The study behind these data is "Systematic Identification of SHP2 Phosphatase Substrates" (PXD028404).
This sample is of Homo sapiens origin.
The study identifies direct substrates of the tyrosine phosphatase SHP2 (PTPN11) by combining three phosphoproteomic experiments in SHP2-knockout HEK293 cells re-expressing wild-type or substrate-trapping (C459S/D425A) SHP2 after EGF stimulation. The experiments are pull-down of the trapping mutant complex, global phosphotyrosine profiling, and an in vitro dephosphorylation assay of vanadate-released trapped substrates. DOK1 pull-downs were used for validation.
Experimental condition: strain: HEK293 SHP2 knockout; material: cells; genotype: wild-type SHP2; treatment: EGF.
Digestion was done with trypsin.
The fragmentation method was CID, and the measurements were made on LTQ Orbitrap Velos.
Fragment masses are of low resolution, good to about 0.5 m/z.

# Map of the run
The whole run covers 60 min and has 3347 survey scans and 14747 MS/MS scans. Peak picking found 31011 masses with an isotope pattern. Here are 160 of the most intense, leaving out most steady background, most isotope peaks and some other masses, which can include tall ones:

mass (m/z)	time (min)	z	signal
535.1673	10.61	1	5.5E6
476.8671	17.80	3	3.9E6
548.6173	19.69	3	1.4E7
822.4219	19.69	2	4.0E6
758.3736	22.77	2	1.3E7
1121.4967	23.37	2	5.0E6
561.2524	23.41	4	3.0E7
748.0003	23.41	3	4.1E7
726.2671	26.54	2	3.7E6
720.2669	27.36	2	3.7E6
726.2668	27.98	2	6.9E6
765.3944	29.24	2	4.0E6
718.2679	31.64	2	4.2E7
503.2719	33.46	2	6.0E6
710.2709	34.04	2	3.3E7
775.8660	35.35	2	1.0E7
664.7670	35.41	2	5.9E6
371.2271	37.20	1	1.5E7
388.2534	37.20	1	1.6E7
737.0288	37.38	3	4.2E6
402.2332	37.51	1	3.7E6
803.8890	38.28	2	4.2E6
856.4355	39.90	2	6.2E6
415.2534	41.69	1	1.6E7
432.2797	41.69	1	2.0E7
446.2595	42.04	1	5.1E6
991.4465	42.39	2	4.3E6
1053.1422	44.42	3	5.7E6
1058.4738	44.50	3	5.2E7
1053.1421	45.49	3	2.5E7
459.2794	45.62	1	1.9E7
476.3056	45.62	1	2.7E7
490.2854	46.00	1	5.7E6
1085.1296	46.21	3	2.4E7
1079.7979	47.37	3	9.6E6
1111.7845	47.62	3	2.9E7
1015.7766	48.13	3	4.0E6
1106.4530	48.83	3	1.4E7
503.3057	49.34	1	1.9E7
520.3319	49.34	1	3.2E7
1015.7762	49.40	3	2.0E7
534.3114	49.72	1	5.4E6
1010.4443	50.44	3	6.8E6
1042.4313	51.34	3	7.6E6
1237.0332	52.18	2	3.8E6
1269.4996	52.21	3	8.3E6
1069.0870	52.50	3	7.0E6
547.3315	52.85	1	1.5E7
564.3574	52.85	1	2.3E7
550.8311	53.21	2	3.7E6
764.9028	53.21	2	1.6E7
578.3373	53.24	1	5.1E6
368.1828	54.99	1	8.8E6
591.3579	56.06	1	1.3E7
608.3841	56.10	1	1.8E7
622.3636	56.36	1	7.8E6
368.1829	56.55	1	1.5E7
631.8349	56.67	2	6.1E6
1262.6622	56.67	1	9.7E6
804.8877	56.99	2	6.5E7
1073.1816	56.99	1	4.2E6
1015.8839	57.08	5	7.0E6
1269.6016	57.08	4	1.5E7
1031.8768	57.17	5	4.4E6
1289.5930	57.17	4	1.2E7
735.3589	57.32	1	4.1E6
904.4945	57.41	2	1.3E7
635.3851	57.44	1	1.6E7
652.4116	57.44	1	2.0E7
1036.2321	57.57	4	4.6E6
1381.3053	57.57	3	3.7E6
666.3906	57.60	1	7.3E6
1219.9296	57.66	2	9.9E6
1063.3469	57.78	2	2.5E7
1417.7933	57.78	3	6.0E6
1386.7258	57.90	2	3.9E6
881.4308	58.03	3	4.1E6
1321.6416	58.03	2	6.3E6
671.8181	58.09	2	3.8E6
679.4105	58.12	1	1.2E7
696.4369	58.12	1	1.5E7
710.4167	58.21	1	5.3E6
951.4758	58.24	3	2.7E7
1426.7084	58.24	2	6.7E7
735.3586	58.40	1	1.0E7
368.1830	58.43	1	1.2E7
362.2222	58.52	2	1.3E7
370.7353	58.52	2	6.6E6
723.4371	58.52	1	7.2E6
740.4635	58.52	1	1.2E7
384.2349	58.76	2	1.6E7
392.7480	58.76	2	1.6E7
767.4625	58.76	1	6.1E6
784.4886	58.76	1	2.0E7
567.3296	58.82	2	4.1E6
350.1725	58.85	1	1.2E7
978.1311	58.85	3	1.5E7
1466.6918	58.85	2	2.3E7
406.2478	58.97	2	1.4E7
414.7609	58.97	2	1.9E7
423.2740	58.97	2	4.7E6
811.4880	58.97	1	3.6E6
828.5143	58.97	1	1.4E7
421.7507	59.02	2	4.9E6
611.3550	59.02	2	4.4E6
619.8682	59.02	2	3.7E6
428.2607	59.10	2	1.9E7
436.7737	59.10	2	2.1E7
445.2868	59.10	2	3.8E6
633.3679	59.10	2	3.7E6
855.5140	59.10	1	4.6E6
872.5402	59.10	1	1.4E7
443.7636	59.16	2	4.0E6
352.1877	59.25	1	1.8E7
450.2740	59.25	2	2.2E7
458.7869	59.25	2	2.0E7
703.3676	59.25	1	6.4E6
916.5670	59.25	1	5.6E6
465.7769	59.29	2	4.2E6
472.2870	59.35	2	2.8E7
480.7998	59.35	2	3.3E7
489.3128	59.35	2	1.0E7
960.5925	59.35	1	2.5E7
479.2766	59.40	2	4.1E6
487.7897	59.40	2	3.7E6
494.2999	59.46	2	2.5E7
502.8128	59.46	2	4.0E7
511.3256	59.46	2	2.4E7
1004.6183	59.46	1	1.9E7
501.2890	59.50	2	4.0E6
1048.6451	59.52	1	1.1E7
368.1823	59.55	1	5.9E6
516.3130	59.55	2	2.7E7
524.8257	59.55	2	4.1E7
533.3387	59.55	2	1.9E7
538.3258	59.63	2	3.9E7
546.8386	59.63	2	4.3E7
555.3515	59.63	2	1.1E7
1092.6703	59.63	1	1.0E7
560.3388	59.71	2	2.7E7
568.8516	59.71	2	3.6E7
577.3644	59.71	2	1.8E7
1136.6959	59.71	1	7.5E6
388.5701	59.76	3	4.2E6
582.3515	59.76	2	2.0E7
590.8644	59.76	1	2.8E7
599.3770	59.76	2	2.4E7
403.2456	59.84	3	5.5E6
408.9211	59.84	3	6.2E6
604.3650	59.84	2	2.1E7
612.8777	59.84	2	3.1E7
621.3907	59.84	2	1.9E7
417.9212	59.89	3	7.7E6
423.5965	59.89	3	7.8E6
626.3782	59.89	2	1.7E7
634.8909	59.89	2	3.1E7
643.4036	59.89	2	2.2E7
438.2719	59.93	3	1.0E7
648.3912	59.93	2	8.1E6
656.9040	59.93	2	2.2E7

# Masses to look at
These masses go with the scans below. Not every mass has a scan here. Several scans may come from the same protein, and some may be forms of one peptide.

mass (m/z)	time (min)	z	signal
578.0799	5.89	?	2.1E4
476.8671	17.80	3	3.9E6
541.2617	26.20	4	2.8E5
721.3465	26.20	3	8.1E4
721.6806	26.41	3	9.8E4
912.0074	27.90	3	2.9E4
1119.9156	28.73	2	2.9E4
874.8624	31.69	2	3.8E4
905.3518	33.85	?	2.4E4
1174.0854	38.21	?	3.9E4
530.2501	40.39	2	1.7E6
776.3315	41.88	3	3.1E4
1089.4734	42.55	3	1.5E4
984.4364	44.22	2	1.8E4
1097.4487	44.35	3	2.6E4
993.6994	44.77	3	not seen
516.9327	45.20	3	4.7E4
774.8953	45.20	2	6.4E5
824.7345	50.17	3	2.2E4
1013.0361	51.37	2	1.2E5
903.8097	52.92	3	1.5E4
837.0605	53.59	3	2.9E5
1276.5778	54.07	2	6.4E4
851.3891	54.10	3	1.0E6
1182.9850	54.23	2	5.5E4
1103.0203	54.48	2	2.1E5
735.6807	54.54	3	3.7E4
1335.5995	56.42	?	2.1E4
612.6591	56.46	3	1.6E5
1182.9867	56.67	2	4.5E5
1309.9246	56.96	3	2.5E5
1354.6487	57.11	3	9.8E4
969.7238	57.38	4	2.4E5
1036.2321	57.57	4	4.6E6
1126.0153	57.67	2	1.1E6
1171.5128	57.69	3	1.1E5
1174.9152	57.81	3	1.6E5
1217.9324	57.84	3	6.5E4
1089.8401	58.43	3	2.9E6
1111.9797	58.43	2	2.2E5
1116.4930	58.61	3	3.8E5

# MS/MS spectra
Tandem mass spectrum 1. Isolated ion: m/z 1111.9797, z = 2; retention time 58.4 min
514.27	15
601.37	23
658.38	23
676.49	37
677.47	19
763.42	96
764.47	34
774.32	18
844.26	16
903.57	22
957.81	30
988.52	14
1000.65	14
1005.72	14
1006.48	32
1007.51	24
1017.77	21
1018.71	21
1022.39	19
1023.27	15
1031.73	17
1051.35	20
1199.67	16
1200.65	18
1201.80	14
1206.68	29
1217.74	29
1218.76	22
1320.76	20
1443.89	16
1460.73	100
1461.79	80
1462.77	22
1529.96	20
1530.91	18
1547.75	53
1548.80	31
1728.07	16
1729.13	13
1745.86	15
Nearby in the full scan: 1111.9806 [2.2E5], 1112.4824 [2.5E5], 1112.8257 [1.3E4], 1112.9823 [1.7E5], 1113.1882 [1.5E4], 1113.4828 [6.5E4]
Ion assignments: y6 676.49; y7 +S 763.42; y8 +Y[Phospho] 1006.48; y10 +SL 1206.68; y11 +N 1320.76; b5 514.27; b8 +M[Oxidation]LE 903.57; b11 +NSL 1217.74; b12 +Y[Phospho] 1460.73; b13 +S 1547.75; b15 +PT 1745.86; y6-H2O 658.38; y8-H2O 988.52; b9-NH3 1000.65; b11-H2O 1199.67; b11-NH3 1200.65; y6+i 677.47; y7+i 764.47; y8+i 1007.51; b11-NH3+i 1201.80; b11+i 1218.76; b12+i 1461.79; b13+i 1548.80
Match: LSALEM[Oxidation]LENSLY[Phospho]SPTWEGS
Posterior probability: 90%

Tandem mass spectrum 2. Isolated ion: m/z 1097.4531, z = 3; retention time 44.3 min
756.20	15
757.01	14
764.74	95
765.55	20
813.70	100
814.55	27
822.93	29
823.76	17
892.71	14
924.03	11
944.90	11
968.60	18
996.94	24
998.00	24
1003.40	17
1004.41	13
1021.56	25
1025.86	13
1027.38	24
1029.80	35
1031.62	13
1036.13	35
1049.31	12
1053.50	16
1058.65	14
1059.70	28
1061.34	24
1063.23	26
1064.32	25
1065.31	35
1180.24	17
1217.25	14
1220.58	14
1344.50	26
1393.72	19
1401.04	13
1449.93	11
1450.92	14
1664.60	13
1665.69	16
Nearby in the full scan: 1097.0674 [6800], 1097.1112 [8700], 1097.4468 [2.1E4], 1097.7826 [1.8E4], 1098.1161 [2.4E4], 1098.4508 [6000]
Ion assignments: y14²⁺ 813.70; b14 1664.60; b9-H2O 1065.31; y13²⁺ or y14-H3PO4²⁺ 764.74; b14+i 1665.69
Match: M[Oxidation]DIETNDTFS[Phospho]DEAVPESSKIS[Phospho]QENEIGK as its M+1 isotope
Posterior probability: 10%
Runners-up: M[Oxidation]DIETNDT[Phospho]FSDEAVPESSKIS[Phospho]QEN[Deamidated]EIGK 10%; M[Oxidation]DIETNDTFS[Phospho]DEAVPESS[Phospho]KISQENEIGK as its M+1 isotope 5%; M[Oxidation]DIETNDTFS[Phospho]DEAVPES[Phospho]SKISQENEIGK as its M+1 isotope 5%; other 70%

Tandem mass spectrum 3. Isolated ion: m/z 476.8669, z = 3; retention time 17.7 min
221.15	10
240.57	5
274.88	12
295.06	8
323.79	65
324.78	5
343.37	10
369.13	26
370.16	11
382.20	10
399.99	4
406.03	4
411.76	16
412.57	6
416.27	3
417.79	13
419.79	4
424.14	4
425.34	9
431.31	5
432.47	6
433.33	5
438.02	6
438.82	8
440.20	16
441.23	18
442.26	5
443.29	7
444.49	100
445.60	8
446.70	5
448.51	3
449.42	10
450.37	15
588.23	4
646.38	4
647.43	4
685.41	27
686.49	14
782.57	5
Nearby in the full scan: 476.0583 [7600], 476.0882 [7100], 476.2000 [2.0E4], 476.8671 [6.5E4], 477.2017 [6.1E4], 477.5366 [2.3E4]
Ion assignments: no ion series assigned
Match: no confident match

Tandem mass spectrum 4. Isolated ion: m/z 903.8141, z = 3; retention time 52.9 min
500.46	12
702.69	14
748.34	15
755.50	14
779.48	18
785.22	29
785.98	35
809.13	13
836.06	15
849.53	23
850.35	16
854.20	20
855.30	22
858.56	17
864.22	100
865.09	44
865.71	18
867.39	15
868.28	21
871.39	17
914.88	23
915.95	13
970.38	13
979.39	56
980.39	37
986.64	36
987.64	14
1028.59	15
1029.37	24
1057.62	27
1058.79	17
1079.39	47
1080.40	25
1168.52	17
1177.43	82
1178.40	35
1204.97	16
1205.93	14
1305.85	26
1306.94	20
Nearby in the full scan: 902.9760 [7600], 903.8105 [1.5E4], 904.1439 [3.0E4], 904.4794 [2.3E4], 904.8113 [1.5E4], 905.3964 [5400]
Ion assignments: y17²⁺ 914.88; y18²⁺ +E 979.39; y19²⁺ +V 1028.59; y20²⁺ +T 1079.39; y22³⁺ +PV 785.22; y25²⁺ +SVA 1305.85; y13²⁺ or b14²⁺ 702.69; y16²⁺ or b9-H2O 864.22; b12 or y22²⁺ 1177.43
Match: VSVAPVTVETPPEPGATAFRLDTAQR
Posterior probability: 90%

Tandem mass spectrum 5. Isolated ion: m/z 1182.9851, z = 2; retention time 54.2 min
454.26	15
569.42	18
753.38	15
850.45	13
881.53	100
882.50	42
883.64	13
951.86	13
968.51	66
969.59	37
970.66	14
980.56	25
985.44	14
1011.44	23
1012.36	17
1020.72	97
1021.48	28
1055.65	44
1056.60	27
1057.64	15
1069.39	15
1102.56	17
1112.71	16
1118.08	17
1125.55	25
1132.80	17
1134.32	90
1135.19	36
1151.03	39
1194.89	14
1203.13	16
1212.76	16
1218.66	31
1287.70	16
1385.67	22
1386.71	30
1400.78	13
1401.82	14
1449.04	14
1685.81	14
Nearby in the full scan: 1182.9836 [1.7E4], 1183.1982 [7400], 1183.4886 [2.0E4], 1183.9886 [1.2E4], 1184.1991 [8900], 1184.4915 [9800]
Ion assignments: y8 881.53; y9 +S 968.51; y10 +S 1055.65; y11 +Y 1218.66; y12 +S[Phospho] 1385.67; y18²⁺ 1069.39; b8 980.56; y12-H3PO4 1287.70; y13-H3PO4 1400.78; y18-H3PO4²⁺ 1020.72; b7-NH3 850.45; b10-H3PO4 1212.76; b12-H3PO4 1386.71; b15-H3PO4 1685.81; prec-H3PO4²⁺ 1134.32; y8+i 882.50; y9+i 969.59; y10+i 1056.60; y13-H3PO4+i 1401.82
Match: INPIY[Phospho]DALS[Phospho]YSSPSDSYQGK
Posterior probability: 80%
Runners-up: other 20%

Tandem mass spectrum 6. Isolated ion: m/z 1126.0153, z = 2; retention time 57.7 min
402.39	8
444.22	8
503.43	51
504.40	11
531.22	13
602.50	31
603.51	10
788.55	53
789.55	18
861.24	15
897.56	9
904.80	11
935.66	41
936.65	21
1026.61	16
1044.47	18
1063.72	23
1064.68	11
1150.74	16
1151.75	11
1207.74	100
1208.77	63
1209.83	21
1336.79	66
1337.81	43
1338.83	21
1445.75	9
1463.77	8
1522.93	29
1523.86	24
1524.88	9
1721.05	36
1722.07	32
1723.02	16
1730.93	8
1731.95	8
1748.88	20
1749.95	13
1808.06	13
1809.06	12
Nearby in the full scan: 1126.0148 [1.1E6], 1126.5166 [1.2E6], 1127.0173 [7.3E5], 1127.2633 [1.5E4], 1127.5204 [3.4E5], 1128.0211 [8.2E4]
Ion assignments: y3 +VQR 402.39; y4 +T 503.43; y5 +V 602.50; y6 +W 788.55; y7 +F 935.66; y8 +Q 1063.72; y9 +S 1150.74; y10 +G 1207.74; y11 +E 1336.79; y12 +W 1522.93; y14 +PT 1721.05; y14²⁺ 861.24; y15 +S 1808.06; y15²⁺ 904.80; b3 +SLY[Phospho] 444.22; b4 +S 531.22; b8 1044.47; b12 1463.77; b14 +WV 1748.88; b7-H2O 897.56; b12-H2O 1445.75; b14-H2O 1730.93; y4+i 504.40; y5+i 603.51; y6+i 789.55; y7+i 936.65; y8+i 1064.68; y9+i 1151.75; y10+i 1208.77; y11+i 1337.81; y12+i 1523.86; y14+i 1722.07; b14-H2O+i 1731.95; b14+i 1749.95; y15+i 1809.06
Match: SLY[Phospho]SPTWEGSQFWVTVQR
Posterior probability: 95%

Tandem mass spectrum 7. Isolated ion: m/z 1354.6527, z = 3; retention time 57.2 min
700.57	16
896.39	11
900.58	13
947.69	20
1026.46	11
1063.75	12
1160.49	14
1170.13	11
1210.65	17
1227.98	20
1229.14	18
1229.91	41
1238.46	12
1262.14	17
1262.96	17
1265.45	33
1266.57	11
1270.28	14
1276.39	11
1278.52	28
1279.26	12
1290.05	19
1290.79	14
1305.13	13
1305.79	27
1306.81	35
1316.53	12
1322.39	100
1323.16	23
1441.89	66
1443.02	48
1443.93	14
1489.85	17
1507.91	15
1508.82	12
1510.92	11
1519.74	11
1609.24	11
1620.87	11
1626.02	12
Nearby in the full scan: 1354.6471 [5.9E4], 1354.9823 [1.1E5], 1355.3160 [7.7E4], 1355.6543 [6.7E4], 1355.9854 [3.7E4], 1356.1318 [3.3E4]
Ion assignments: y6 700.57; y8 +AE 900.58; y9 +Y 1063.75; y13 1441.89; y22²⁺ 1229.91; y23²⁺ +P 1278.52; y28²⁺ 1519.74; b9 896.39; b12 +EGK 1210.65; b15 +LPS 1507.91; b23²⁺ 1170.13; b24²⁺ +D 1227.98; y14-H3PO4 1510.92; b13-H2O 1305.79; b15-H2O 1489.85; b25-H3PO4²⁺ 1262.14; prec-H3PO4³⁺ 1322.39; y13+i 1443.02; b15+i 1508.82
Match: ADSHEGEVAEGKLPSPPGPQELLDS[Phospho]PPALYAEPLDSLR
Posterior probability: 85%
Runners-up: ADSHEGEVAEGKLPS[Phospho]PPGPQELLDSPPALYAEPLDSLR 5%
These differ only in where the modification sits.

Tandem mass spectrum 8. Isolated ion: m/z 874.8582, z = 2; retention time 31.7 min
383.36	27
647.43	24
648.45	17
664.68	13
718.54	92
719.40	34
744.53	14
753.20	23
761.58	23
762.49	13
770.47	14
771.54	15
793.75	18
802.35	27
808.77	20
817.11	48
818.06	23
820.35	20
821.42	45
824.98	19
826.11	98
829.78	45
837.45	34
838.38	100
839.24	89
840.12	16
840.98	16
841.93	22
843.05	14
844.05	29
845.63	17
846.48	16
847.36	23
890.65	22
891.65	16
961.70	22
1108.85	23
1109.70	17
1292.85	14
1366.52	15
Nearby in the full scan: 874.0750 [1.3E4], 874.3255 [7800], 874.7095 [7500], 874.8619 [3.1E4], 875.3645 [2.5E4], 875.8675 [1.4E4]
Ion assignments: y11 1366.52; b3 +RII 383.36; b5 +TY 647.43; b6 +N 761.58; b7 +E 890.65; b8 +A 961.70; b9 +M[Oxidation] 1108.85; b6-NH3 744.53; b11-H3PO4 1292.85; b13-H3PO4²⁺ 753.20; prec-H3PO4²⁺ 826.11; b6+i 762.49; b7+i 891.65; b9+i 1109.70
Match: RIITYNEAM[Oxidation]DS[Phospho]PDQ
Posterior probability: 99%

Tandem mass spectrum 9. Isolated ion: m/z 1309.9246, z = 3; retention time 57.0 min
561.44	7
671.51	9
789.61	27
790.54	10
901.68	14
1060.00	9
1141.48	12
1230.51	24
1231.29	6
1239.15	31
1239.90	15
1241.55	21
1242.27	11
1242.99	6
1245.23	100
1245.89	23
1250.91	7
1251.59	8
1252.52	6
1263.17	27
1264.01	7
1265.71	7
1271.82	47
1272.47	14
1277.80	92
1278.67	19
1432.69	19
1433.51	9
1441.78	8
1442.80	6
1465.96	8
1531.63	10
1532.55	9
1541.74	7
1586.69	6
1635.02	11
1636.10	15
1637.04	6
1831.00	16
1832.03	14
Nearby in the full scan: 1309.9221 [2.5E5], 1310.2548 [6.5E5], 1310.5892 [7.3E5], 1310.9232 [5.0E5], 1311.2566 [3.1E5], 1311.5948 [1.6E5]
Ion assignments: y5 561.44; y8 +LNI 901.68; y14 1635.02; y20²⁺ 1060.00; y21²⁺ +Y 1141.48; y26²⁺ 1432.69; y23²⁺ or y34-H2O³⁺ 1241.55; y28²⁺ or y29-H3PO4²⁺ 1531.63
Match: TSARDAS[Phospho]PTPS[Phospho]TDAEYPANGSGADRIYDLNIPAFVK
Posterior probability: 15%
Runners-up: TSARDAS[Phospho]PT[Phospho]PSTDAEYPANGSGADRIYDLNIPAFVK 15%; TSARDAS[Phospho]PTPSTDAEY[Phospho]PANGSGADRIYDLNIPAFVK 10%; TSARDAS[Phospho]PTPSTDAEYPANGSGADRIY[Phospho]DLNIPAFVK 5%; other 55%
These differ only in where the modification sits.

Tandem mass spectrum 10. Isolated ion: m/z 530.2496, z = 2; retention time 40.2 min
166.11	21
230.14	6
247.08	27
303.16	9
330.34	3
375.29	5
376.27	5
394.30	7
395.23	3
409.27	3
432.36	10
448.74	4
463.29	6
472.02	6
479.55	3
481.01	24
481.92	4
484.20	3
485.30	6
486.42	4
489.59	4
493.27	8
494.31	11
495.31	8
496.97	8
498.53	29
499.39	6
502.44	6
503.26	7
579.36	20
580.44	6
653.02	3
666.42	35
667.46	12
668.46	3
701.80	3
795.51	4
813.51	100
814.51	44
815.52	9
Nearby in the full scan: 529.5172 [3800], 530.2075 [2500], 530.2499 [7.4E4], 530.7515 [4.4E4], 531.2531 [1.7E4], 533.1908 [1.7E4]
Ion assignments: y3 +AGR 303.16; y4 +E 432.36; y5 +F 579.36; y6 +S 666.42; y7 +F 813.51; y8²⁺ +M[Oxidation] 481.01; b2 +VM[Oxidation] 247.08; b3 +F 394.30; y7-H2O 795.51; b4-H2O 463.29; y5+i 580.44; y6+i 667.46; y7+i 814.51
Match: VM[Oxidation]FSFEAGR
Posterior probability: 99%

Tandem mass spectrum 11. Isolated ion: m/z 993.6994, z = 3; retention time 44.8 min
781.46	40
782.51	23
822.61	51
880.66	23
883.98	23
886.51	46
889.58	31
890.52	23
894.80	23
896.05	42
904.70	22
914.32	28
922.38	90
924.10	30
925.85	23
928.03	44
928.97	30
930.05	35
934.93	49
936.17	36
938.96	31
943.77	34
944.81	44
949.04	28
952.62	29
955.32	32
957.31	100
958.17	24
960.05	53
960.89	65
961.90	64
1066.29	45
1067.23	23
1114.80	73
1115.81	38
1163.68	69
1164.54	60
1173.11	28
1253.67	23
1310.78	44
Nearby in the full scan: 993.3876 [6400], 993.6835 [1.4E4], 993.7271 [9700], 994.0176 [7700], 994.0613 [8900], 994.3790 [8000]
Ion assignments: no ion series assigned
Match: not identified

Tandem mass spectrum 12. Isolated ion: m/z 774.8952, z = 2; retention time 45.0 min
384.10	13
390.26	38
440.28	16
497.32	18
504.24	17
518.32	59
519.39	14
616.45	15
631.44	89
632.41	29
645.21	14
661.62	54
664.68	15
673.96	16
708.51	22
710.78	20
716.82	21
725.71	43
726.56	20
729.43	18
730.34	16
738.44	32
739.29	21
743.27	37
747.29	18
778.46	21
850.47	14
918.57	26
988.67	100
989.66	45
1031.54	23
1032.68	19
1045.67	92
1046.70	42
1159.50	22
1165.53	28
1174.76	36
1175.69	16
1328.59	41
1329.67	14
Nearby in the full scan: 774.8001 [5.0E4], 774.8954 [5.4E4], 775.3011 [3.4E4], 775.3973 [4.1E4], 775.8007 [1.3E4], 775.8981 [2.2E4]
Ion assignments: y3 +SQR 390.26; y4 +Q 518.32; y5 +L 631.44; y6 +F 778.46; y8 +PL 988.67; y9 +G 1045.67; y10 +E 1174.76; y11²⁺ +M[Oxidation] 661.62; b5 504.24; b9 918.57; b10 +L 1031.54; b11 +Q 1159.50; y4+i 519.39; y5+i 632.41; y8+i 989.66; b10+i 1032.68; y9+i 1046.70; y10+i 1175.69
Match: GAVM[Oxidation]EGPLFLQSQR
Posterior probability: 99%

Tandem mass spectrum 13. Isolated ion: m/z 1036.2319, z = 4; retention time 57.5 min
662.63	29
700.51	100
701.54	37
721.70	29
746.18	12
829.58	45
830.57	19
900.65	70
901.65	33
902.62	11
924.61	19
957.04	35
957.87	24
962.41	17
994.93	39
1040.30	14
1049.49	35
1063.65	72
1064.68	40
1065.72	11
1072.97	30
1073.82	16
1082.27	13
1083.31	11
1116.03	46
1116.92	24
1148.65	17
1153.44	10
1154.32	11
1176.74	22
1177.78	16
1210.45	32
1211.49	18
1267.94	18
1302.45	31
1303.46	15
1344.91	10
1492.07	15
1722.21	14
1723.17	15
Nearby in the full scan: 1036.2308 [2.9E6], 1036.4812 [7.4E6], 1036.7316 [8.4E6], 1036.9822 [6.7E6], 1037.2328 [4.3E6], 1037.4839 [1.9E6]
Against scan 7, the neutral mass is about 79.96 Da heavier. Shared peaks include that scan's y6, y8 and y9. Shifted by that mass, divided by the ion's charge: scan 7's b23²⁺ to 1210.45, b24²⁺ to 1267.94.
Ion assignments: y6 700.51; y7 +E 829.58; y8 +A 900.65; y9 +Y 1063.65; y10 +L 1176.74; y12 +PA 1344.91; y13²⁺ +P 721.70; b13²⁺ 662.63; b23²⁺ 1210.45; b24²⁺ +D 1267.94; b32²⁺ 1722.21; b25-H3PO4²⁺ 1302.45; b28-H3PO4³⁺ 957.04; b29-H3PO4³⁺ 994.93; b31-H3PO4³⁺ 1072.97; y18²⁺ or y28³⁺ 1040.30; y6+i 701.54; y7+i 830.57; y8+i 901.65; y9+i 1064.68; y10+i 1177.78
Match: ADSHEGEVAEGKLPS[Phospho]PPGPQELLDS[Phospho]PPALYAEPLDSLR
Posterior probability: 75%
Runners-up: ADS[Phospho]HEGEVAEGKLPSPPGPQELLDS[Phospho]PPALYAEPLDSLR 10%; other 15%
These differ only in where the modification sits.

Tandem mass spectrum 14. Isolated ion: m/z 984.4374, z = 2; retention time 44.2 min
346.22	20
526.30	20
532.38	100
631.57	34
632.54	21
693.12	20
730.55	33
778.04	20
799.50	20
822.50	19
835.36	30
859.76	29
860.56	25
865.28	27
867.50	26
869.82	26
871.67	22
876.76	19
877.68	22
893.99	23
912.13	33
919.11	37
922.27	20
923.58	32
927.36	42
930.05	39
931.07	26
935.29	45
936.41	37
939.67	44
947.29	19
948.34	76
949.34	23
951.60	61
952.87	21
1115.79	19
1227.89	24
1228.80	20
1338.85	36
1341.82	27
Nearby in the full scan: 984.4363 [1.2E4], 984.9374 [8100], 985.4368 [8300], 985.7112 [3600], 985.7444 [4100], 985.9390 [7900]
Ion assignments: y3 +GNR 346.22; y4 +W 532.38; y5 +V 631.57; y6 +V 730.55; y10 1227.89; y11 +N 1341.82; b4 526.30; b12-H3PO4 1338.85; prec-H3PO4²⁺ 935.29; y10+i 1228.80
Match: S[Phospho]DNETNLQQQVVWGNR
Posterior probability: 90%

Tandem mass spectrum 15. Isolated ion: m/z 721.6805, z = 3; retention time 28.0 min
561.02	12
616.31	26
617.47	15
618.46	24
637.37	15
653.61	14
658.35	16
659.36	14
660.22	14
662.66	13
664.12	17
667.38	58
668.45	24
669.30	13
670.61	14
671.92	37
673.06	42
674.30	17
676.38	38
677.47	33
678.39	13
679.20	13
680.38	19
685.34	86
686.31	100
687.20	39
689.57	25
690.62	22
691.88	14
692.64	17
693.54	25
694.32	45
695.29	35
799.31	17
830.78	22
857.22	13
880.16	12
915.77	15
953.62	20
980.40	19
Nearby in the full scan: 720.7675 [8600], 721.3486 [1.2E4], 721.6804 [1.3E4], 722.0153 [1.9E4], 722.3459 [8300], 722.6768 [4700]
Ion assignments: y18²⁺ 953.62; b11²⁺ 561.02; b13²⁺ +SH 673.06; b17²⁺ 880.16
Match: AGQGHDVLRADSHEGEVAEGK as its M+1 isotope
Posterior probability: 95%

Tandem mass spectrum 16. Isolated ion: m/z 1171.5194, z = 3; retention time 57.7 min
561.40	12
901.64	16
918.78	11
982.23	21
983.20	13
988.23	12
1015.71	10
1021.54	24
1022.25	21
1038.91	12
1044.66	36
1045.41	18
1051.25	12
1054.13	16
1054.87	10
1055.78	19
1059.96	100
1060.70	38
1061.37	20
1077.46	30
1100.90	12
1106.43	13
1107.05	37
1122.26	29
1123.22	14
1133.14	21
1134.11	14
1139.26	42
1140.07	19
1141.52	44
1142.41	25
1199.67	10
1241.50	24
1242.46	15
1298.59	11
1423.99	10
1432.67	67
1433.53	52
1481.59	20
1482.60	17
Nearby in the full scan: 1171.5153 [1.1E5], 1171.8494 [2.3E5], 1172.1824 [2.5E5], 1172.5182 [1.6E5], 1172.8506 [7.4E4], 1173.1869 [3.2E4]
Ion assignments: y5 561.40; y8 +LNI 901.64; y17²⁺ 918.78; y20²⁺ +PAN 1059.96; y21²⁺ +Y 1141.52; y23²⁺ +AE 1241.50; y24²⁺ +D 1298.59; y26²⁺ +S[Phospho]T 1432.67; y27²⁺ +P 1481.59; y29³⁺ +PT 1054.13; y28³⁺ or y29-H3PO4³⁺ 1021.54; prec-H3PO4³⁺ 1139.26
Match: DAS[Phospho]PTPS[Phospho]TDAEYPANGSGADRIYDLNIPAFVK
Posterior probability: 35%
Runners-up: DAS[Phospho]PT[Phospho]PSTDAEYPANGSGADRIYDLNIPAFVK 30%; DAS[Phospho]PTPST[Phospho]DAEYPANGSGADRIYDLNIPAFVK 10%; DASPT[Phospho]PS[Phospho]TDAEYPANGSGADRIYDLNIPAFVK 5%; other 20%
These differ only in where the modification sits.

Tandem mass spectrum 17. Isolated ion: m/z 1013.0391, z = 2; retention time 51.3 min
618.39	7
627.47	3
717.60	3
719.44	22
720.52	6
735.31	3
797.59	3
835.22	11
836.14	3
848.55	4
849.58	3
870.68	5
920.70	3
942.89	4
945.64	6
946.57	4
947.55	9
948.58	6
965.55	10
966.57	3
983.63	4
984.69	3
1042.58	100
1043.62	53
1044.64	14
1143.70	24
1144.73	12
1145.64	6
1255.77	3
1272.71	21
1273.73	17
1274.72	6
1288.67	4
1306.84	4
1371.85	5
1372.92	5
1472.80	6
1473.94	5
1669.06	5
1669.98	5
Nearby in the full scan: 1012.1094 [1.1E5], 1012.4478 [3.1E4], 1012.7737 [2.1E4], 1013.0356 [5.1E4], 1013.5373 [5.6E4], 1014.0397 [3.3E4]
Ion assignments: y7 719.44; y8 +E 848.55; y9 +P 945.64; y10 +P 1042.58; y11 +T 1143.70; y12 +E 1272.71; y13 +V 1371.85; y14 +T 1472.80; y16 +PV 1669.06; y16²⁺ 835.22; y17²⁺ +A 870.68; b10 983.63; b13 +PPE 1306.84; y12-NH3 1255.77; b10-H2O 965.55; y7+i 720.52; y9+i 946.57; b10-H2O+i 966.57; y10+i 1043.62; y11+i 1144.73; y12+i 1273.73; y13+i 1372.92; y14+i 1473.94; y16+i 1669.98
Match: VSVAPVTVETPPEPGATAFR
Posterior probability: 99%

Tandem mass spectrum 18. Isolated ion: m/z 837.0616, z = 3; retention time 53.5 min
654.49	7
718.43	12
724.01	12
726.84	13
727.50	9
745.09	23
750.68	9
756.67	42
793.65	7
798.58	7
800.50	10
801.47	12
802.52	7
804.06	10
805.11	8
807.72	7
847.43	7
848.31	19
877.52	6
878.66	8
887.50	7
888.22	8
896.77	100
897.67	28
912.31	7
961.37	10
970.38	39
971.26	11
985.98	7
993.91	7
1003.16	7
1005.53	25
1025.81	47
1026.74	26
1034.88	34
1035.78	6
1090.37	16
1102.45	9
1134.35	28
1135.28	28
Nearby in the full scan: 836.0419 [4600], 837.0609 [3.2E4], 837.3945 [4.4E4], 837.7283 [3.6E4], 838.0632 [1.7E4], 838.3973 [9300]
Ion assignments: y7 877.52; y9 +GA 1005.53; y15²⁺ 848.31; y16²⁺ +P 896.77; y17²⁺ +M[Oxidation] 970.38; y18²⁺ +E 1034.88; y20²⁺ +AQ 1134.35; y20³⁺ 756.67; b6 718.43; y16-H3PO4²⁺ 847.43; y16-H2O²⁺ 887.50
Match: LEAQEM[Oxidation]PSQLFTLGASEHS[Phospho]PLK
Posterior probability: 70%
Runners-up: LEAQEM[Oxidation]PSQLFTLGAS[Phospho]EHSPLK 15%; other 15%
These differ only in where the modification sits.

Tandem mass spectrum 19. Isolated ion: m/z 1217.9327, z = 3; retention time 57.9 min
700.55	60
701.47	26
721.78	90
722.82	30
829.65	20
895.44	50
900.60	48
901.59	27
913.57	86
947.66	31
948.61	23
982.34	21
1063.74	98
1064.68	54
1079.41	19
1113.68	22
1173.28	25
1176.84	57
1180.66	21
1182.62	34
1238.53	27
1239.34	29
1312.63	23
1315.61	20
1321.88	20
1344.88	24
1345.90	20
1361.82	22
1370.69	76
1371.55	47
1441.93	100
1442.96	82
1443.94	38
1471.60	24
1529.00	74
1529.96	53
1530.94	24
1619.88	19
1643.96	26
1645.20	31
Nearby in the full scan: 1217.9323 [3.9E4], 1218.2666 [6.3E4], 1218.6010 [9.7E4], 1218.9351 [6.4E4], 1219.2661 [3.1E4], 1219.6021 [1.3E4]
Against scan 7, this peptide measures about 410.16 Da lighter. The peaks in common include scan 7's y6, y8, y9 and y13.
Ion assignments: y6 700.55; y7 +E 829.65; y8 +A 900.60; y9 +Y 1063.74; y10 +L 1176.84; y12 +PA 1344.88; y13 +P 1441.93; y13²⁺ 721.78; y14 +S 1529.00; y15 +D 1643.96; y24²⁺ 1321.88; b9 913.57; y22-H2O²⁺ 1180.66; y23²⁺ or b24²⁺ 1238.53; y6+i 701.47; y8+i 901.59; y9+i 1064.68; y12+i 1345.90; y13+i 1442.96; y14+i 1529.96
Match: EGEVAEGKLPS[Phospho]PPGPQELLDSPPALYAEPLDSLR
Posterior probability: 70%
Runners-up: EGEVAEGKLPSPPGPQELLDS[Phospho]PPALYAEPLDSLR 20%
These differ only in where the modification sits.

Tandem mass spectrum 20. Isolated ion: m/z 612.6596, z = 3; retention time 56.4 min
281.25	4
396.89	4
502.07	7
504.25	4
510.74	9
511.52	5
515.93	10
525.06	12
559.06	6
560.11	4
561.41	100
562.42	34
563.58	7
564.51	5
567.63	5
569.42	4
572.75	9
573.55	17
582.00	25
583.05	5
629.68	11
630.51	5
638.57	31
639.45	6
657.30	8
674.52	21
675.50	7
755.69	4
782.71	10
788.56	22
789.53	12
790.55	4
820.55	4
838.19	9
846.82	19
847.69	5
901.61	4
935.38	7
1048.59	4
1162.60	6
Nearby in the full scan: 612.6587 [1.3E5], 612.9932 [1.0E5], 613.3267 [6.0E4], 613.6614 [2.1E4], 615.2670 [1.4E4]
Ion assignments: y5 561.41; y5²⁺ 281.25; y6 +I 674.52; y7 +N 788.56; y8 +L 901.61; y13²⁺ 782.71; y15²⁺ +GA 846.82; b7 657.30; b8 +Y 820.55; b9 +D 935.38; b10 +L 1048.59; b10²⁺ 525.06; b11 +N 1162.60; b11²⁺ 582.00; b12²⁺ +I 638.57; b10-H2O²⁺ 515.93; b11-H2O²⁺ 572.75; b12-H2O²⁺ or b12-NH3²⁺ 629.68; y5+i 562.42; y6+i 675.50; y7+i 789.53
Match: GSGADRIYDLNIPAFVK
Posterior probability: 99%

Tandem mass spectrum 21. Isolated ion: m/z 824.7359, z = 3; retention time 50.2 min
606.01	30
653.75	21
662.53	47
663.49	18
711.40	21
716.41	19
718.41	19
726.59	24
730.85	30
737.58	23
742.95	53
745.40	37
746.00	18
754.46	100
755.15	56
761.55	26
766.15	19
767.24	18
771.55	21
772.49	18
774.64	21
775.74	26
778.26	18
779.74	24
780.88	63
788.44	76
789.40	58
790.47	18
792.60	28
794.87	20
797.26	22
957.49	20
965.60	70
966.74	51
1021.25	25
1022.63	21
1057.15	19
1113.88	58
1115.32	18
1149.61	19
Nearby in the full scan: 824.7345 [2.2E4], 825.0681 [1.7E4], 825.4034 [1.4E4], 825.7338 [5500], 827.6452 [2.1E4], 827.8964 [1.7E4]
Ion assignments: y7 771.55; y9 +PP 965.60; y11 +PS 1149.61; b12²⁺ 606.01; b13²⁺ +L 662.53; b15²⁺ +PS 754.46; b21²⁺ 1057.15; b22²⁺ +L 1113.88; b22³⁺ 742.95; b15-H2O²⁺ 745.40; y9+i 966.74
Match: ADSHEGEVAEGKLPSPPGPQELLD
Posterior probability: 85%
Runners-up: other 15%

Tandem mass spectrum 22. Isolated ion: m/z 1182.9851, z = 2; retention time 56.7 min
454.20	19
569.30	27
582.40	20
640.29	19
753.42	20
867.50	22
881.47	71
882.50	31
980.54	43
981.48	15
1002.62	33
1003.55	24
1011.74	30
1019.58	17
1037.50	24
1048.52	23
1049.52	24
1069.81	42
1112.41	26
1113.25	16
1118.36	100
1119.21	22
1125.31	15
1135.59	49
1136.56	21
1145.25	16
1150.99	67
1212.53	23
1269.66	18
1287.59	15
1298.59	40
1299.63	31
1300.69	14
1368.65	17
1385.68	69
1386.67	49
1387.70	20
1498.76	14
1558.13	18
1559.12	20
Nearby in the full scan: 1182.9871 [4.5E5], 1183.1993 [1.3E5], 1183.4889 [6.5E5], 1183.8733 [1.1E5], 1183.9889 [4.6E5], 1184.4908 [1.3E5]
Ion assignments: y5 582.40; y8 +PSD 881.47; y9 +S[Phospho] 1048.52; y10 +S 1135.59; y11 +Y 1298.59; y12 +S 1385.68; y13 +L 1498.76; y18²⁺ 1069.81; b7 867.50; b8 +L 980.54; y10-H3PO4 1037.50; y12-H3PO4 1287.59; y12-NH3 1368.65; b9-H2O 1049.52; y8+i 882.50; b8+i 981.48; y10+i 1136.56; y11+i 1299.63
Match: INPIY[Phospho]DALSYSS[Phospho]PSDSYQGK
Posterior probability: 85%
Runners-up: other 15%

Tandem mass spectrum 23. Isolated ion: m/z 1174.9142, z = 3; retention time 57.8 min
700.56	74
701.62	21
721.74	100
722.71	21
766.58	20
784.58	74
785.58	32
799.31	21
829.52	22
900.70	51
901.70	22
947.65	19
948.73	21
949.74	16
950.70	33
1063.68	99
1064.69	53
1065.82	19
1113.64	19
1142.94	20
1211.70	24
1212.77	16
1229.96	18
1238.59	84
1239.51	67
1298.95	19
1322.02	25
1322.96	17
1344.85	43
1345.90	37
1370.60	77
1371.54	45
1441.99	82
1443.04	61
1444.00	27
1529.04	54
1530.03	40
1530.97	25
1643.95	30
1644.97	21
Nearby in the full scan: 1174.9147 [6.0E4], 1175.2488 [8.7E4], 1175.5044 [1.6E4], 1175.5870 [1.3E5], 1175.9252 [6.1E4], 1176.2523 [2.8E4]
Relative to scan 7, the neutral mass is about 539.22 Da lighter. Recurring here: that scan's y6, y8, y9 and y13.
Ion assignments: y6 700.56; y7 +E 829.52; y8 +A 900.70; y9 +Y 1063.68; y12 +PAL 1344.85; y13 +P 1441.99; y13²⁺ 721.74; y14 +S 1529.04; y15 +D 1643.95; y23²⁺ 1238.59; y24²⁺ +S[Phospho] 1322.02; y25²⁺ +P 1370.60; b8 784.58; b8-H2O 766.58; b10-H3PO4 950.70; b26-H3PO4²⁺ 1298.95; y6+i 701.62; b8+i 785.58; y8+i 901.70; y9+i 1064.69; y12+i 1345.90; y13+i 1443.04; y14+i 1530.03; y15+i 1644.97
Match: GEVAEGKLPS[Phospho]PPGPQELLDSPPALYAEPLDSLR
Posterior probability: 60%
Runners-up: GEVAEGKLPSPPGPQELLDS[Phospho]PPALYAEPLDSLR 30%
These differ only in where the modification sits.

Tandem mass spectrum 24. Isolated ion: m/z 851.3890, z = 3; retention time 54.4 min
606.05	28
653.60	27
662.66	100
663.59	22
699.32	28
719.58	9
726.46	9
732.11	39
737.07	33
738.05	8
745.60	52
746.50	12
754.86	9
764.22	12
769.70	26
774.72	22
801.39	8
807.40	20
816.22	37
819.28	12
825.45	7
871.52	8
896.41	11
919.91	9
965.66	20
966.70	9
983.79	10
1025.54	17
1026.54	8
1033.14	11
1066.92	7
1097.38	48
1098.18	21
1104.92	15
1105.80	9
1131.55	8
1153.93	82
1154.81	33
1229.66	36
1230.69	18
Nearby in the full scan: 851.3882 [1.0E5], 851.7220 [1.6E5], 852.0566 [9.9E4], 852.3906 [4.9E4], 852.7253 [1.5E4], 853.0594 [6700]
Compared with scan 21, the neutral mass is about 79.96 Da heavier. The peaks in common include that scan's b12²⁺, b13²⁺ and y9. Moved by the same mass, divided by the ion's charge: scan 21's b21²⁺ to 1097.38, b22²⁺ to 1153.93, b22³⁺ to 769.70, y11 to 1229.66.
Ion assignments: y9 965.66; y11 +PS[Phospho] 1229.66; b7 726.46; b8 +V 825.45; b9 +A 896.41; b10 +E 1025.54; b12²⁺ +GK 606.05; b13²⁺ +L 662.66; b21²⁺ 1097.38; b21³⁺ 732.11; b22²⁺ +L 1153.93; b22³⁺ 769.70; b13-H2O²⁺ 653.60; b15-H3PO4²⁺ 745.60; b20-H3PO4²⁺ 983.79; b22-H3PO4²⁺ 1104.92; b22-H3PO4³⁺ 737.07; b8-H2O or b23³⁺ 807.40; b18²⁺ or b19-H3PO4²⁺ 919.91; y9+i 966.70; b10+i 1026.54; y11+i 1230.69
Match: ADSHEGEVAEGKLPS[Phospho]PPGPQELLD
Posterior probability: 90%

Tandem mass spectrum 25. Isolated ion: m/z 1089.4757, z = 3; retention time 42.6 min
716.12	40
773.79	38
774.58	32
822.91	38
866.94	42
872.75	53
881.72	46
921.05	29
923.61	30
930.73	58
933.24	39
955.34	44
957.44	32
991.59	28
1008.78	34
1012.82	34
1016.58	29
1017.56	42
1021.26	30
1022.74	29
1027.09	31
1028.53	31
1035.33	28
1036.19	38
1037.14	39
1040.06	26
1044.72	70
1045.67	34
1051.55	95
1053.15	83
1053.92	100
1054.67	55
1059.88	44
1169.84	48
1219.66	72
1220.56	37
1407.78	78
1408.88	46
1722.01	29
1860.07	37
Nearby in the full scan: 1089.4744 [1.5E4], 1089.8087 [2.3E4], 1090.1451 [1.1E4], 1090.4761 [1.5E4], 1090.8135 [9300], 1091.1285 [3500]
Ion assignments: y10 1169.84; y16 1860.07; y16²⁺ 930.73; b12 1219.66; b14 +ST 1407.78; a10 991.59; y16-H3PO4²⁺ or y15²⁺ 881.72; b12+i 1220.56; b14+i 1408.88
Match: RNSVDTATSSSLSTPSEPLS[Phospho]PTSS[Phospho]LGEERN
Posterior probability: 30%
Runners-up: RNSVDTATSSSLSTPSEPLS[Phospho]PTS[Phospho]SLGEERN 20%; other 50%
These differ only in where the modification sits.

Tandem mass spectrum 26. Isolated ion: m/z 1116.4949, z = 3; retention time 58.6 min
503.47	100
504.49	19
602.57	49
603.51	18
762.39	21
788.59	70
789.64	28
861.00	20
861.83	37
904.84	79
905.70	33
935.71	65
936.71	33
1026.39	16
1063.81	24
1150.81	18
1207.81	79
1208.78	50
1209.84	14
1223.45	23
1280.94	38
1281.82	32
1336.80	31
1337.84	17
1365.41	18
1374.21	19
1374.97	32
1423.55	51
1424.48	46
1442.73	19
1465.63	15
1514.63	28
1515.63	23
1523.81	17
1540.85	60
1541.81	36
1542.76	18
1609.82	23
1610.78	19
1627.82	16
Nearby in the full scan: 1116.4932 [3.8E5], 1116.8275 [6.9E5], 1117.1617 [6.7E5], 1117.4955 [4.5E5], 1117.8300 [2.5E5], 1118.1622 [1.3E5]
Ion assignments: y4 503.47; y5 +V 602.57; y6 +W 788.59; y7 +F 935.71; y8 +Q 1063.81; y9 +S 1150.81; y10 +G 1207.81; y11 +E 1336.80; y14²⁺ +PTW 861.00; y15²⁺ +S 904.84; b12 1540.85; b13 +S 1627.82; b21²⁺ 1280.94; b23²⁺ +WV 1423.55; b13-H2O 1609.82; y4+i 504.49; y5+i 603.51; y6+i 789.64; y7+i 936.71; y10+i 1208.78; y11+i 1337.84; b12+i 1541.81; b13-H2O+i 1610.78
Match: LS[Phospho]ALEM[Oxidation]LENS[Phospho]LYSPTWEGSQFWVTVQR
Posterior probability: 45%
Runners-up: LS[Phospho]ALEM[Oxidation]LENSLYS[Phospho]PTWEGSQFWVTVQR 15%; LSALEM[Oxidation]LENS[Phospho]LYS[Phospho]PTWEGSQFWVTVQR 15%; LS[Phospho]ALEM[Oxidation]LENSLY[Phospho]SPTWEGSQFWVTVQR 5%; other 20%
These differ only in where the modification sits.

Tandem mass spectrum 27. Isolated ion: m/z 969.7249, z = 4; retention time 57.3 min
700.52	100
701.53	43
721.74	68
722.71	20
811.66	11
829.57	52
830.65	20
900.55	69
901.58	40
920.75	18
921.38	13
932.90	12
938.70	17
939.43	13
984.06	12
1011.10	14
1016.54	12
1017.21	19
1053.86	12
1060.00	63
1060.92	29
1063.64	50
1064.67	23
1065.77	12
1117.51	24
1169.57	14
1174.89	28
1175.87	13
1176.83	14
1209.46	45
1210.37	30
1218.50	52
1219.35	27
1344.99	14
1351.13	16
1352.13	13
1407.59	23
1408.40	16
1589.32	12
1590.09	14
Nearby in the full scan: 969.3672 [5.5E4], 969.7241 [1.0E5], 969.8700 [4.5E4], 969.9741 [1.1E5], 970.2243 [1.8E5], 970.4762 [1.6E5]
Against scan 7, this peptide measures about 186.07 Da lighter. The peaks in common include scan 7's y6, y8 and y9.
Ion assignments: y6 700.52; y7 +E 829.57; y8 +A 900.55; y9 +Y 1063.64; y10 +L 1176.83; y13²⁺ +PPA 721.74; b18²⁺ 939.43; b21²⁺ +ELL 1117.51; b22²⁺ +D 1174.89; b23²⁺ +S 1218.50; b26²⁺ +PPA 1351.13; b27²⁺ +L 1407.59; b27³⁺ 938.70; y6+i 701.53; y7+i 830.65; y8+i 901.58; y9+i 1064.67
Match: SHEGEVAEGKLPS[Phospho]PPGPQELLDSPPALYAEPLDSLR
Posterior probability: 70%
Runners-up: S[Phospho]HEGEVAEGKLPSPPGPQELLDSPPALYAEPLDSLR 15%; other 15%
These differ only in where the modification sits.

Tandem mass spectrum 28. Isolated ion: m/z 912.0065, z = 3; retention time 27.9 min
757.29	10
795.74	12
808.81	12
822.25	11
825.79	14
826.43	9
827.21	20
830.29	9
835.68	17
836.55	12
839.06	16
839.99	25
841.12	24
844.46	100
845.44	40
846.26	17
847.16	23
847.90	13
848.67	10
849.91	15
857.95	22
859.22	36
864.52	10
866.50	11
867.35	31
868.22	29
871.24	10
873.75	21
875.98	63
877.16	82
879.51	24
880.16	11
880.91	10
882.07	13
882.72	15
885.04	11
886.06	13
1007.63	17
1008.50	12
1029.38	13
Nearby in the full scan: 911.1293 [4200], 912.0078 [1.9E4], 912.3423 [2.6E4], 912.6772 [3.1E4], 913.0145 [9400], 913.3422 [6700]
Ion assignments: b15²⁺ 864.52; y9 or y16²⁺ 844.46; prec-H3PO4³⁺ 879.51
Match: TSARDAS[Phospho]PT[Phospho]PS[Phospho]TDAEYPANGSGADR
Posterior probability: 10%
Runners-up: TS[Phospho]ARDAS[Phospho]PT[Phospho]PSTDAEYPANGSGADR 10%; TS[Phospho]ARDAS[Phospho]PTPS[Phospho]TDAEYPANGSGADR 5%; other 75%
These differ only in where the modification sits.

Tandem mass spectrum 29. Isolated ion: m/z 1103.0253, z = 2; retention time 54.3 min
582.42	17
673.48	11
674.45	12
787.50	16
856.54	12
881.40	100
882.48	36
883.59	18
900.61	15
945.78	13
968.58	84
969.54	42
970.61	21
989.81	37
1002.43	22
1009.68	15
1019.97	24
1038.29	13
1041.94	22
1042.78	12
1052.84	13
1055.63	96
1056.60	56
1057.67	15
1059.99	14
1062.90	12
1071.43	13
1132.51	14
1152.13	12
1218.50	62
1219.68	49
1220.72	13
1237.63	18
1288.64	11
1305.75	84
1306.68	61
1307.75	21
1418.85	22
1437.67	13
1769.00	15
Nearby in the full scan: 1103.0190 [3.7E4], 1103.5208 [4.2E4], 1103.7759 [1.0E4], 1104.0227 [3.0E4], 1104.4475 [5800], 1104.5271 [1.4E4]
Compared with scan 22, the neutral mass is about 159.92 Da lighter. The peaks in common include scan 22's y5 and y8. Moved by the same mass, divided by the ion's charge: scan 22's y18²⁺ to 989.81.
Ion assignments: y5 582.42; y8 +PSD 881.40; y9 +S 968.58; y10 +S 1055.63; y11 +Y 1218.50; y12 +S 1305.75; y13 +L 1418.85; y18²⁺ 989.81; b7 787.50; b8 +L 900.61; b11 +SYS 1237.63; y12-NH3 1288.64; y8+i 882.48; y9+i 969.54; y10+i 1056.60; y11+i 1219.68; y12+i 1306.68
Match: INPIYDALSYSSPSDSYQGK
Posterior probability: 90%

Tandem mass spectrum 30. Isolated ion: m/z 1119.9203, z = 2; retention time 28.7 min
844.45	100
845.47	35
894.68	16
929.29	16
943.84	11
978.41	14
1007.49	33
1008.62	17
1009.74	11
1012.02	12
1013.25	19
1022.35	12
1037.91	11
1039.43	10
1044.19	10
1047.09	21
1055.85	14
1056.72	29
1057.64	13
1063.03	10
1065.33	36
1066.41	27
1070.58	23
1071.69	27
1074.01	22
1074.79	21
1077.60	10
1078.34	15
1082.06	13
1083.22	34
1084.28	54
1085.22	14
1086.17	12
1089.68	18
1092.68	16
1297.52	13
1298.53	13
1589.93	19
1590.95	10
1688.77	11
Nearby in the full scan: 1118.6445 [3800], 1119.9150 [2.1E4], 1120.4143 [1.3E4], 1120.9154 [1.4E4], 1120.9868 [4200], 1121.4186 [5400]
Ion assignments: y9 844.45; y10 +Y 1007.49; b12-H3PO4 1297.52; y18-H3PO4²⁺ or y17²⁺ 894.68; y9+i 845.47; y10+i 1008.62; b12-H3PO4+i 1298.53
Match: DAS[Phospho]PTPS[Phospho]TDAEYPANGSGADR
Posterior probability: 40%
Runners-up: DAS[Phospho]PT[Phospho]PSTDAEYPANGSGADR 25%; DAS[Phospho]PTPST[Phospho]DAEYPANGSGADR 15%; other 20%
These differ only in where the modification sits.

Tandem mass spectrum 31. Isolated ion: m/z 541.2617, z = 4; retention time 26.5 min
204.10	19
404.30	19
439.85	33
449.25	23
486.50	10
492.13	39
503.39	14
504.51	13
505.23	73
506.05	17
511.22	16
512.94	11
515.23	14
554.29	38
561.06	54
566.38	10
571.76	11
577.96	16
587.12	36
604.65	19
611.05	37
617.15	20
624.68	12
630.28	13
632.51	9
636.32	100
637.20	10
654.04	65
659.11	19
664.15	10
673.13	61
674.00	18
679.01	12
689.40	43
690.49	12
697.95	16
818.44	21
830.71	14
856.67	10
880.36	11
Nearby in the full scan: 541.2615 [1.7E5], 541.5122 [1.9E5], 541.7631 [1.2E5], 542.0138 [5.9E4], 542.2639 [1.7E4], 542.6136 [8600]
Ion assignments: y2 +GK 204.10; y4 +AE 404.30; y6 +EV 632.51; y7 +G 689.40; y8 +E 818.44; y16²⁺ 856.67; y17³⁺ +H 617.15; y18³⁺ +G 636.32; y19³⁺ +Q 679.01; y20³⁺ +G 697.95; b6 566.38; b11²⁺ 561.06; b13²⁺ +SH 673.13; b13³⁺ 449.25; b14³⁺ +E 492.13; b15³⁺ +G 511.22; b16²⁺ +E 830.71; b16³⁺ 554.29; b17³⁺ +V 587.12; b19³⁺ +AE 654.04; y10-H2O²⁺ 512.94; y5 or b10²⁺ 503.39; b18³⁺ or y17-H2O³⁺ 611.05; y7+i 690.49
Match: AGQGHDVLRADSHEGEVAEGK
Posterior probability: 99%

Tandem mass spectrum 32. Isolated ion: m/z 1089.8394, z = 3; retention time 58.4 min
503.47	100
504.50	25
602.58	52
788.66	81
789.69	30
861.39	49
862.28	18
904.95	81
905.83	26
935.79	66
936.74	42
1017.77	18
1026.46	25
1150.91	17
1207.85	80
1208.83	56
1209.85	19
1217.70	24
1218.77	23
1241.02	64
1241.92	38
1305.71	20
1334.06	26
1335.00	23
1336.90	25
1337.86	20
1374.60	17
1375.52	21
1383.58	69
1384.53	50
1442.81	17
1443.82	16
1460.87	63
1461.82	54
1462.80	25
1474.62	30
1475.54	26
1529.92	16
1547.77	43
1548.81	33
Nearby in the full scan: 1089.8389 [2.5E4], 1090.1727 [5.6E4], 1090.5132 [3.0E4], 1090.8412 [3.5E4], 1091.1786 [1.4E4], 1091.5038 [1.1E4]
Ion assignments: y4 503.47; y5 +V 602.58; y6 +W 788.66; y7 +F 935.79; y9 +SQ 1150.91; y10 +G 1207.85; y11 +E 1336.90; y14²⁺ +PTW 861.39; b9 1017.77; b11 +SL 1217.70; b21²⁺ 1241.02; b22²⁺ +W 1334.06; b23²⁺ +V 1383.58; b13-H2O 1529.92; b23-H2O²⁺ 1374.60; b25-H2O²⁺ 1474.62; y4+i 504.50; y6+i 789.69; y7+i 936.74; y10+i 1208.83; b11+i 1218.77; y11+i 1337.86
Match: LSALEM[Oxidation]LENSLYS[Phospho]PTWEGSQFWVTVQR
Posterior probability: 30%
Runners-up: LSALEM[Oxidation]LENS[Phospho]LYSPTWEGSQFWVTVQR 25%; LS[Phospho]ALEM[Oxidation]LENSLYSPTWEGSQFWVTVQR 20%; LSALEM[Oxidation]LENSLY[Phospho]SPTWEGSQFWVTVQR 15%
These differ only in where the modification sits.

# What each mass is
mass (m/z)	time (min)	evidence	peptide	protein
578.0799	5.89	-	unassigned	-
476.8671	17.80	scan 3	unassigned	-
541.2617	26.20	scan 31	AGQGHDVLRADSHEGEVAEGK	DOK1
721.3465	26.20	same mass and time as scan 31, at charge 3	AGQGHDVLRADSHEGEVAEGK	DOK1
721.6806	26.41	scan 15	AGQGHDVLRADSHEGEVAEGK as its M+1 isotope	DOK1
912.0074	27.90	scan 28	TSARDAS[Phospho]PT[Phospho]PS[Phospho]TDAEYPANGSGADR (only a guess)	NCK2, if the peptide is right
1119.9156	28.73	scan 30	DAS[Phospho]PTPS[Phospho]TDAEYPANGSGADR (site uncertain)	NCK2
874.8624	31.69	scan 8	RIITYNEAM[Oxidation]DS[Phospho]PDQ	NUFIP2
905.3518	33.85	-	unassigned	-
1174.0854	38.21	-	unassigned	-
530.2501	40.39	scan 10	VM[Oxidation]FSFEAGR	DOK1
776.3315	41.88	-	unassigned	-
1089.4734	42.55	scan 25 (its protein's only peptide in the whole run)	RNSVDTATSSSLSTPSEPLS[Phospho]PTSS[Phospho]LGEERN (only a guess)	GYS1, if the peptide is right (rests on one peptide)
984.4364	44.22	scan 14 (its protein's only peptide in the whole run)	S[Phospho]DNETNLQQQVVWGNR	DENND4A (rests on one peptide)
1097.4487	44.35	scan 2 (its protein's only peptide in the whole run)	M[Oxidation]DIETNDTFS[Phospho]DEAVPESSKIS[Phospho]QENEIGK as its M+1 isotope (only a guess)	NBN, if the peptide is right (rests on one peptide)
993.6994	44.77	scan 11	unassigned	-
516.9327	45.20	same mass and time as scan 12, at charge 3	GAVM[Oxidation]EGPLFLQSQR	DOK1
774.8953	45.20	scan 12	GAVM[Oxidation]EGPLFLQSQR	DOK1
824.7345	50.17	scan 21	ADSHEGEVAEGKLPSPPGPQELLD	DOK1
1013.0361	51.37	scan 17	VSVAPVTVETPPEPGATAFR	DOK1
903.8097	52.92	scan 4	VSVAPVTVETPPEPGATAFRLDTAQR	DOK1
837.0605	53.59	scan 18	LEAQEM[Oxidation]PSQLFTLGASEHS[Phospho]PLK (site uncertain)	NECTIN2
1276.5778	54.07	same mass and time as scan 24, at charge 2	ADSHEGEVAEGKLPS[Phospho]PPGPQELLD	DOK1
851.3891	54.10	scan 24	ADSHEGEVAEGKLPS[Phospho]PPGPQELLD	DOK1
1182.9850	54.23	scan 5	INPIY[Phospho]DALS[Phospho]YSSPSDSYQGK (uncertain)	NECTIN2, if the peptide is right
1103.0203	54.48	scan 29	INPIYDALSYSSPSDSYQGK	NECTIN2
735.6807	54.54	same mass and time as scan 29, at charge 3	INPIYDALSYSSPSDSYQGK	NECTIN2
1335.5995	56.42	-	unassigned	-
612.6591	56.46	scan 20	GSGADRIYDLNIPAFVK	NCK2
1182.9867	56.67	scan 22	INPIY[Phospho]DALSYSS[Phospho]PSDSYQGK	NECTIN2
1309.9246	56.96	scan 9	TSARDAS[Phospho]PTPS[Phospho]TDAEYPANGSGADRIYDLNIPAFVK (only a guess)	NCK2, if the peptide is right
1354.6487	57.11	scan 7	ADSHEGEVAEGKLPSPPGPQELLDS[Phospho]PPALYAEPLDSLR (site uncertain)	DOK1
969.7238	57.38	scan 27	SHEGEVAEGKLPS[Phospho]PPGPQELLDSPPALYAEPLDSLR (site uncertain)	DOK1
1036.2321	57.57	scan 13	ADSHEGEVAEGKLPS[Phospho]PPGPQELLDS[Phospho]PPALYAEPLDSLR (site uncertain)	DOK1
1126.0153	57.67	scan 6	SLY[Phospho]SPTWEGSQFWVTVQR	DOK1
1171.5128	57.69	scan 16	DAS[Phospho]PTPS[Phospho]TDAEYPANGSGADRIYDLNIPAFVK (site uncertain)	NCK2
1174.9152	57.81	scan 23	GEVAEGKLPS[Phospho]PPGPQELLDSPPALYAEPLDSLR (site uncertain)	DOK1
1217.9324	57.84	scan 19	EGEVAEGKLPS[Phospho]PPGPQELLDSPPALYAEPLDSLR (site uncertain)	DOK1
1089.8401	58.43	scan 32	LSALEM[Oxidation]LENSLYS[Phospho]PTWEGSQFWVTVQR (site uncertain)	DOK1
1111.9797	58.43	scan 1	LSALEM[Oxidation]LENSLY[Phospho]SPTWEGS	DOK1
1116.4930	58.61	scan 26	LS[Phospho]ALEM[Oxidation]LENS[Phospho]LYSPTWEGSQFWVTVQR (only a guess)	DOK1, if the peptide is right

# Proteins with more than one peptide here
- Scans 1, 4, 6, 7, 10, 12, 13, 15, 17, 19, 21, 23, 24, 27, 31 and 32: 13 peptides of Docking protein 1 (DOK1, Q99704). These scans cover residues 3-16, 71-96, 135-161, 214-222 and 258-304 of its 481 residues. Scan 26 may belong here too.
- Scans 16, 20 and 30: 3 peptides of Cytoplasmic protein NCK2 (NCK2, O43639). These scans cover residues 88-119 of its 380 residues. Scans 9 and 28 may belong here too.
- Scans 18, 22 and 29: 2 peptides of Nectin-2 (NECTIN2, Q92692). These scans cover residues 415-436 and 509-528 of its 538 residues. Scan 5 may belong here too.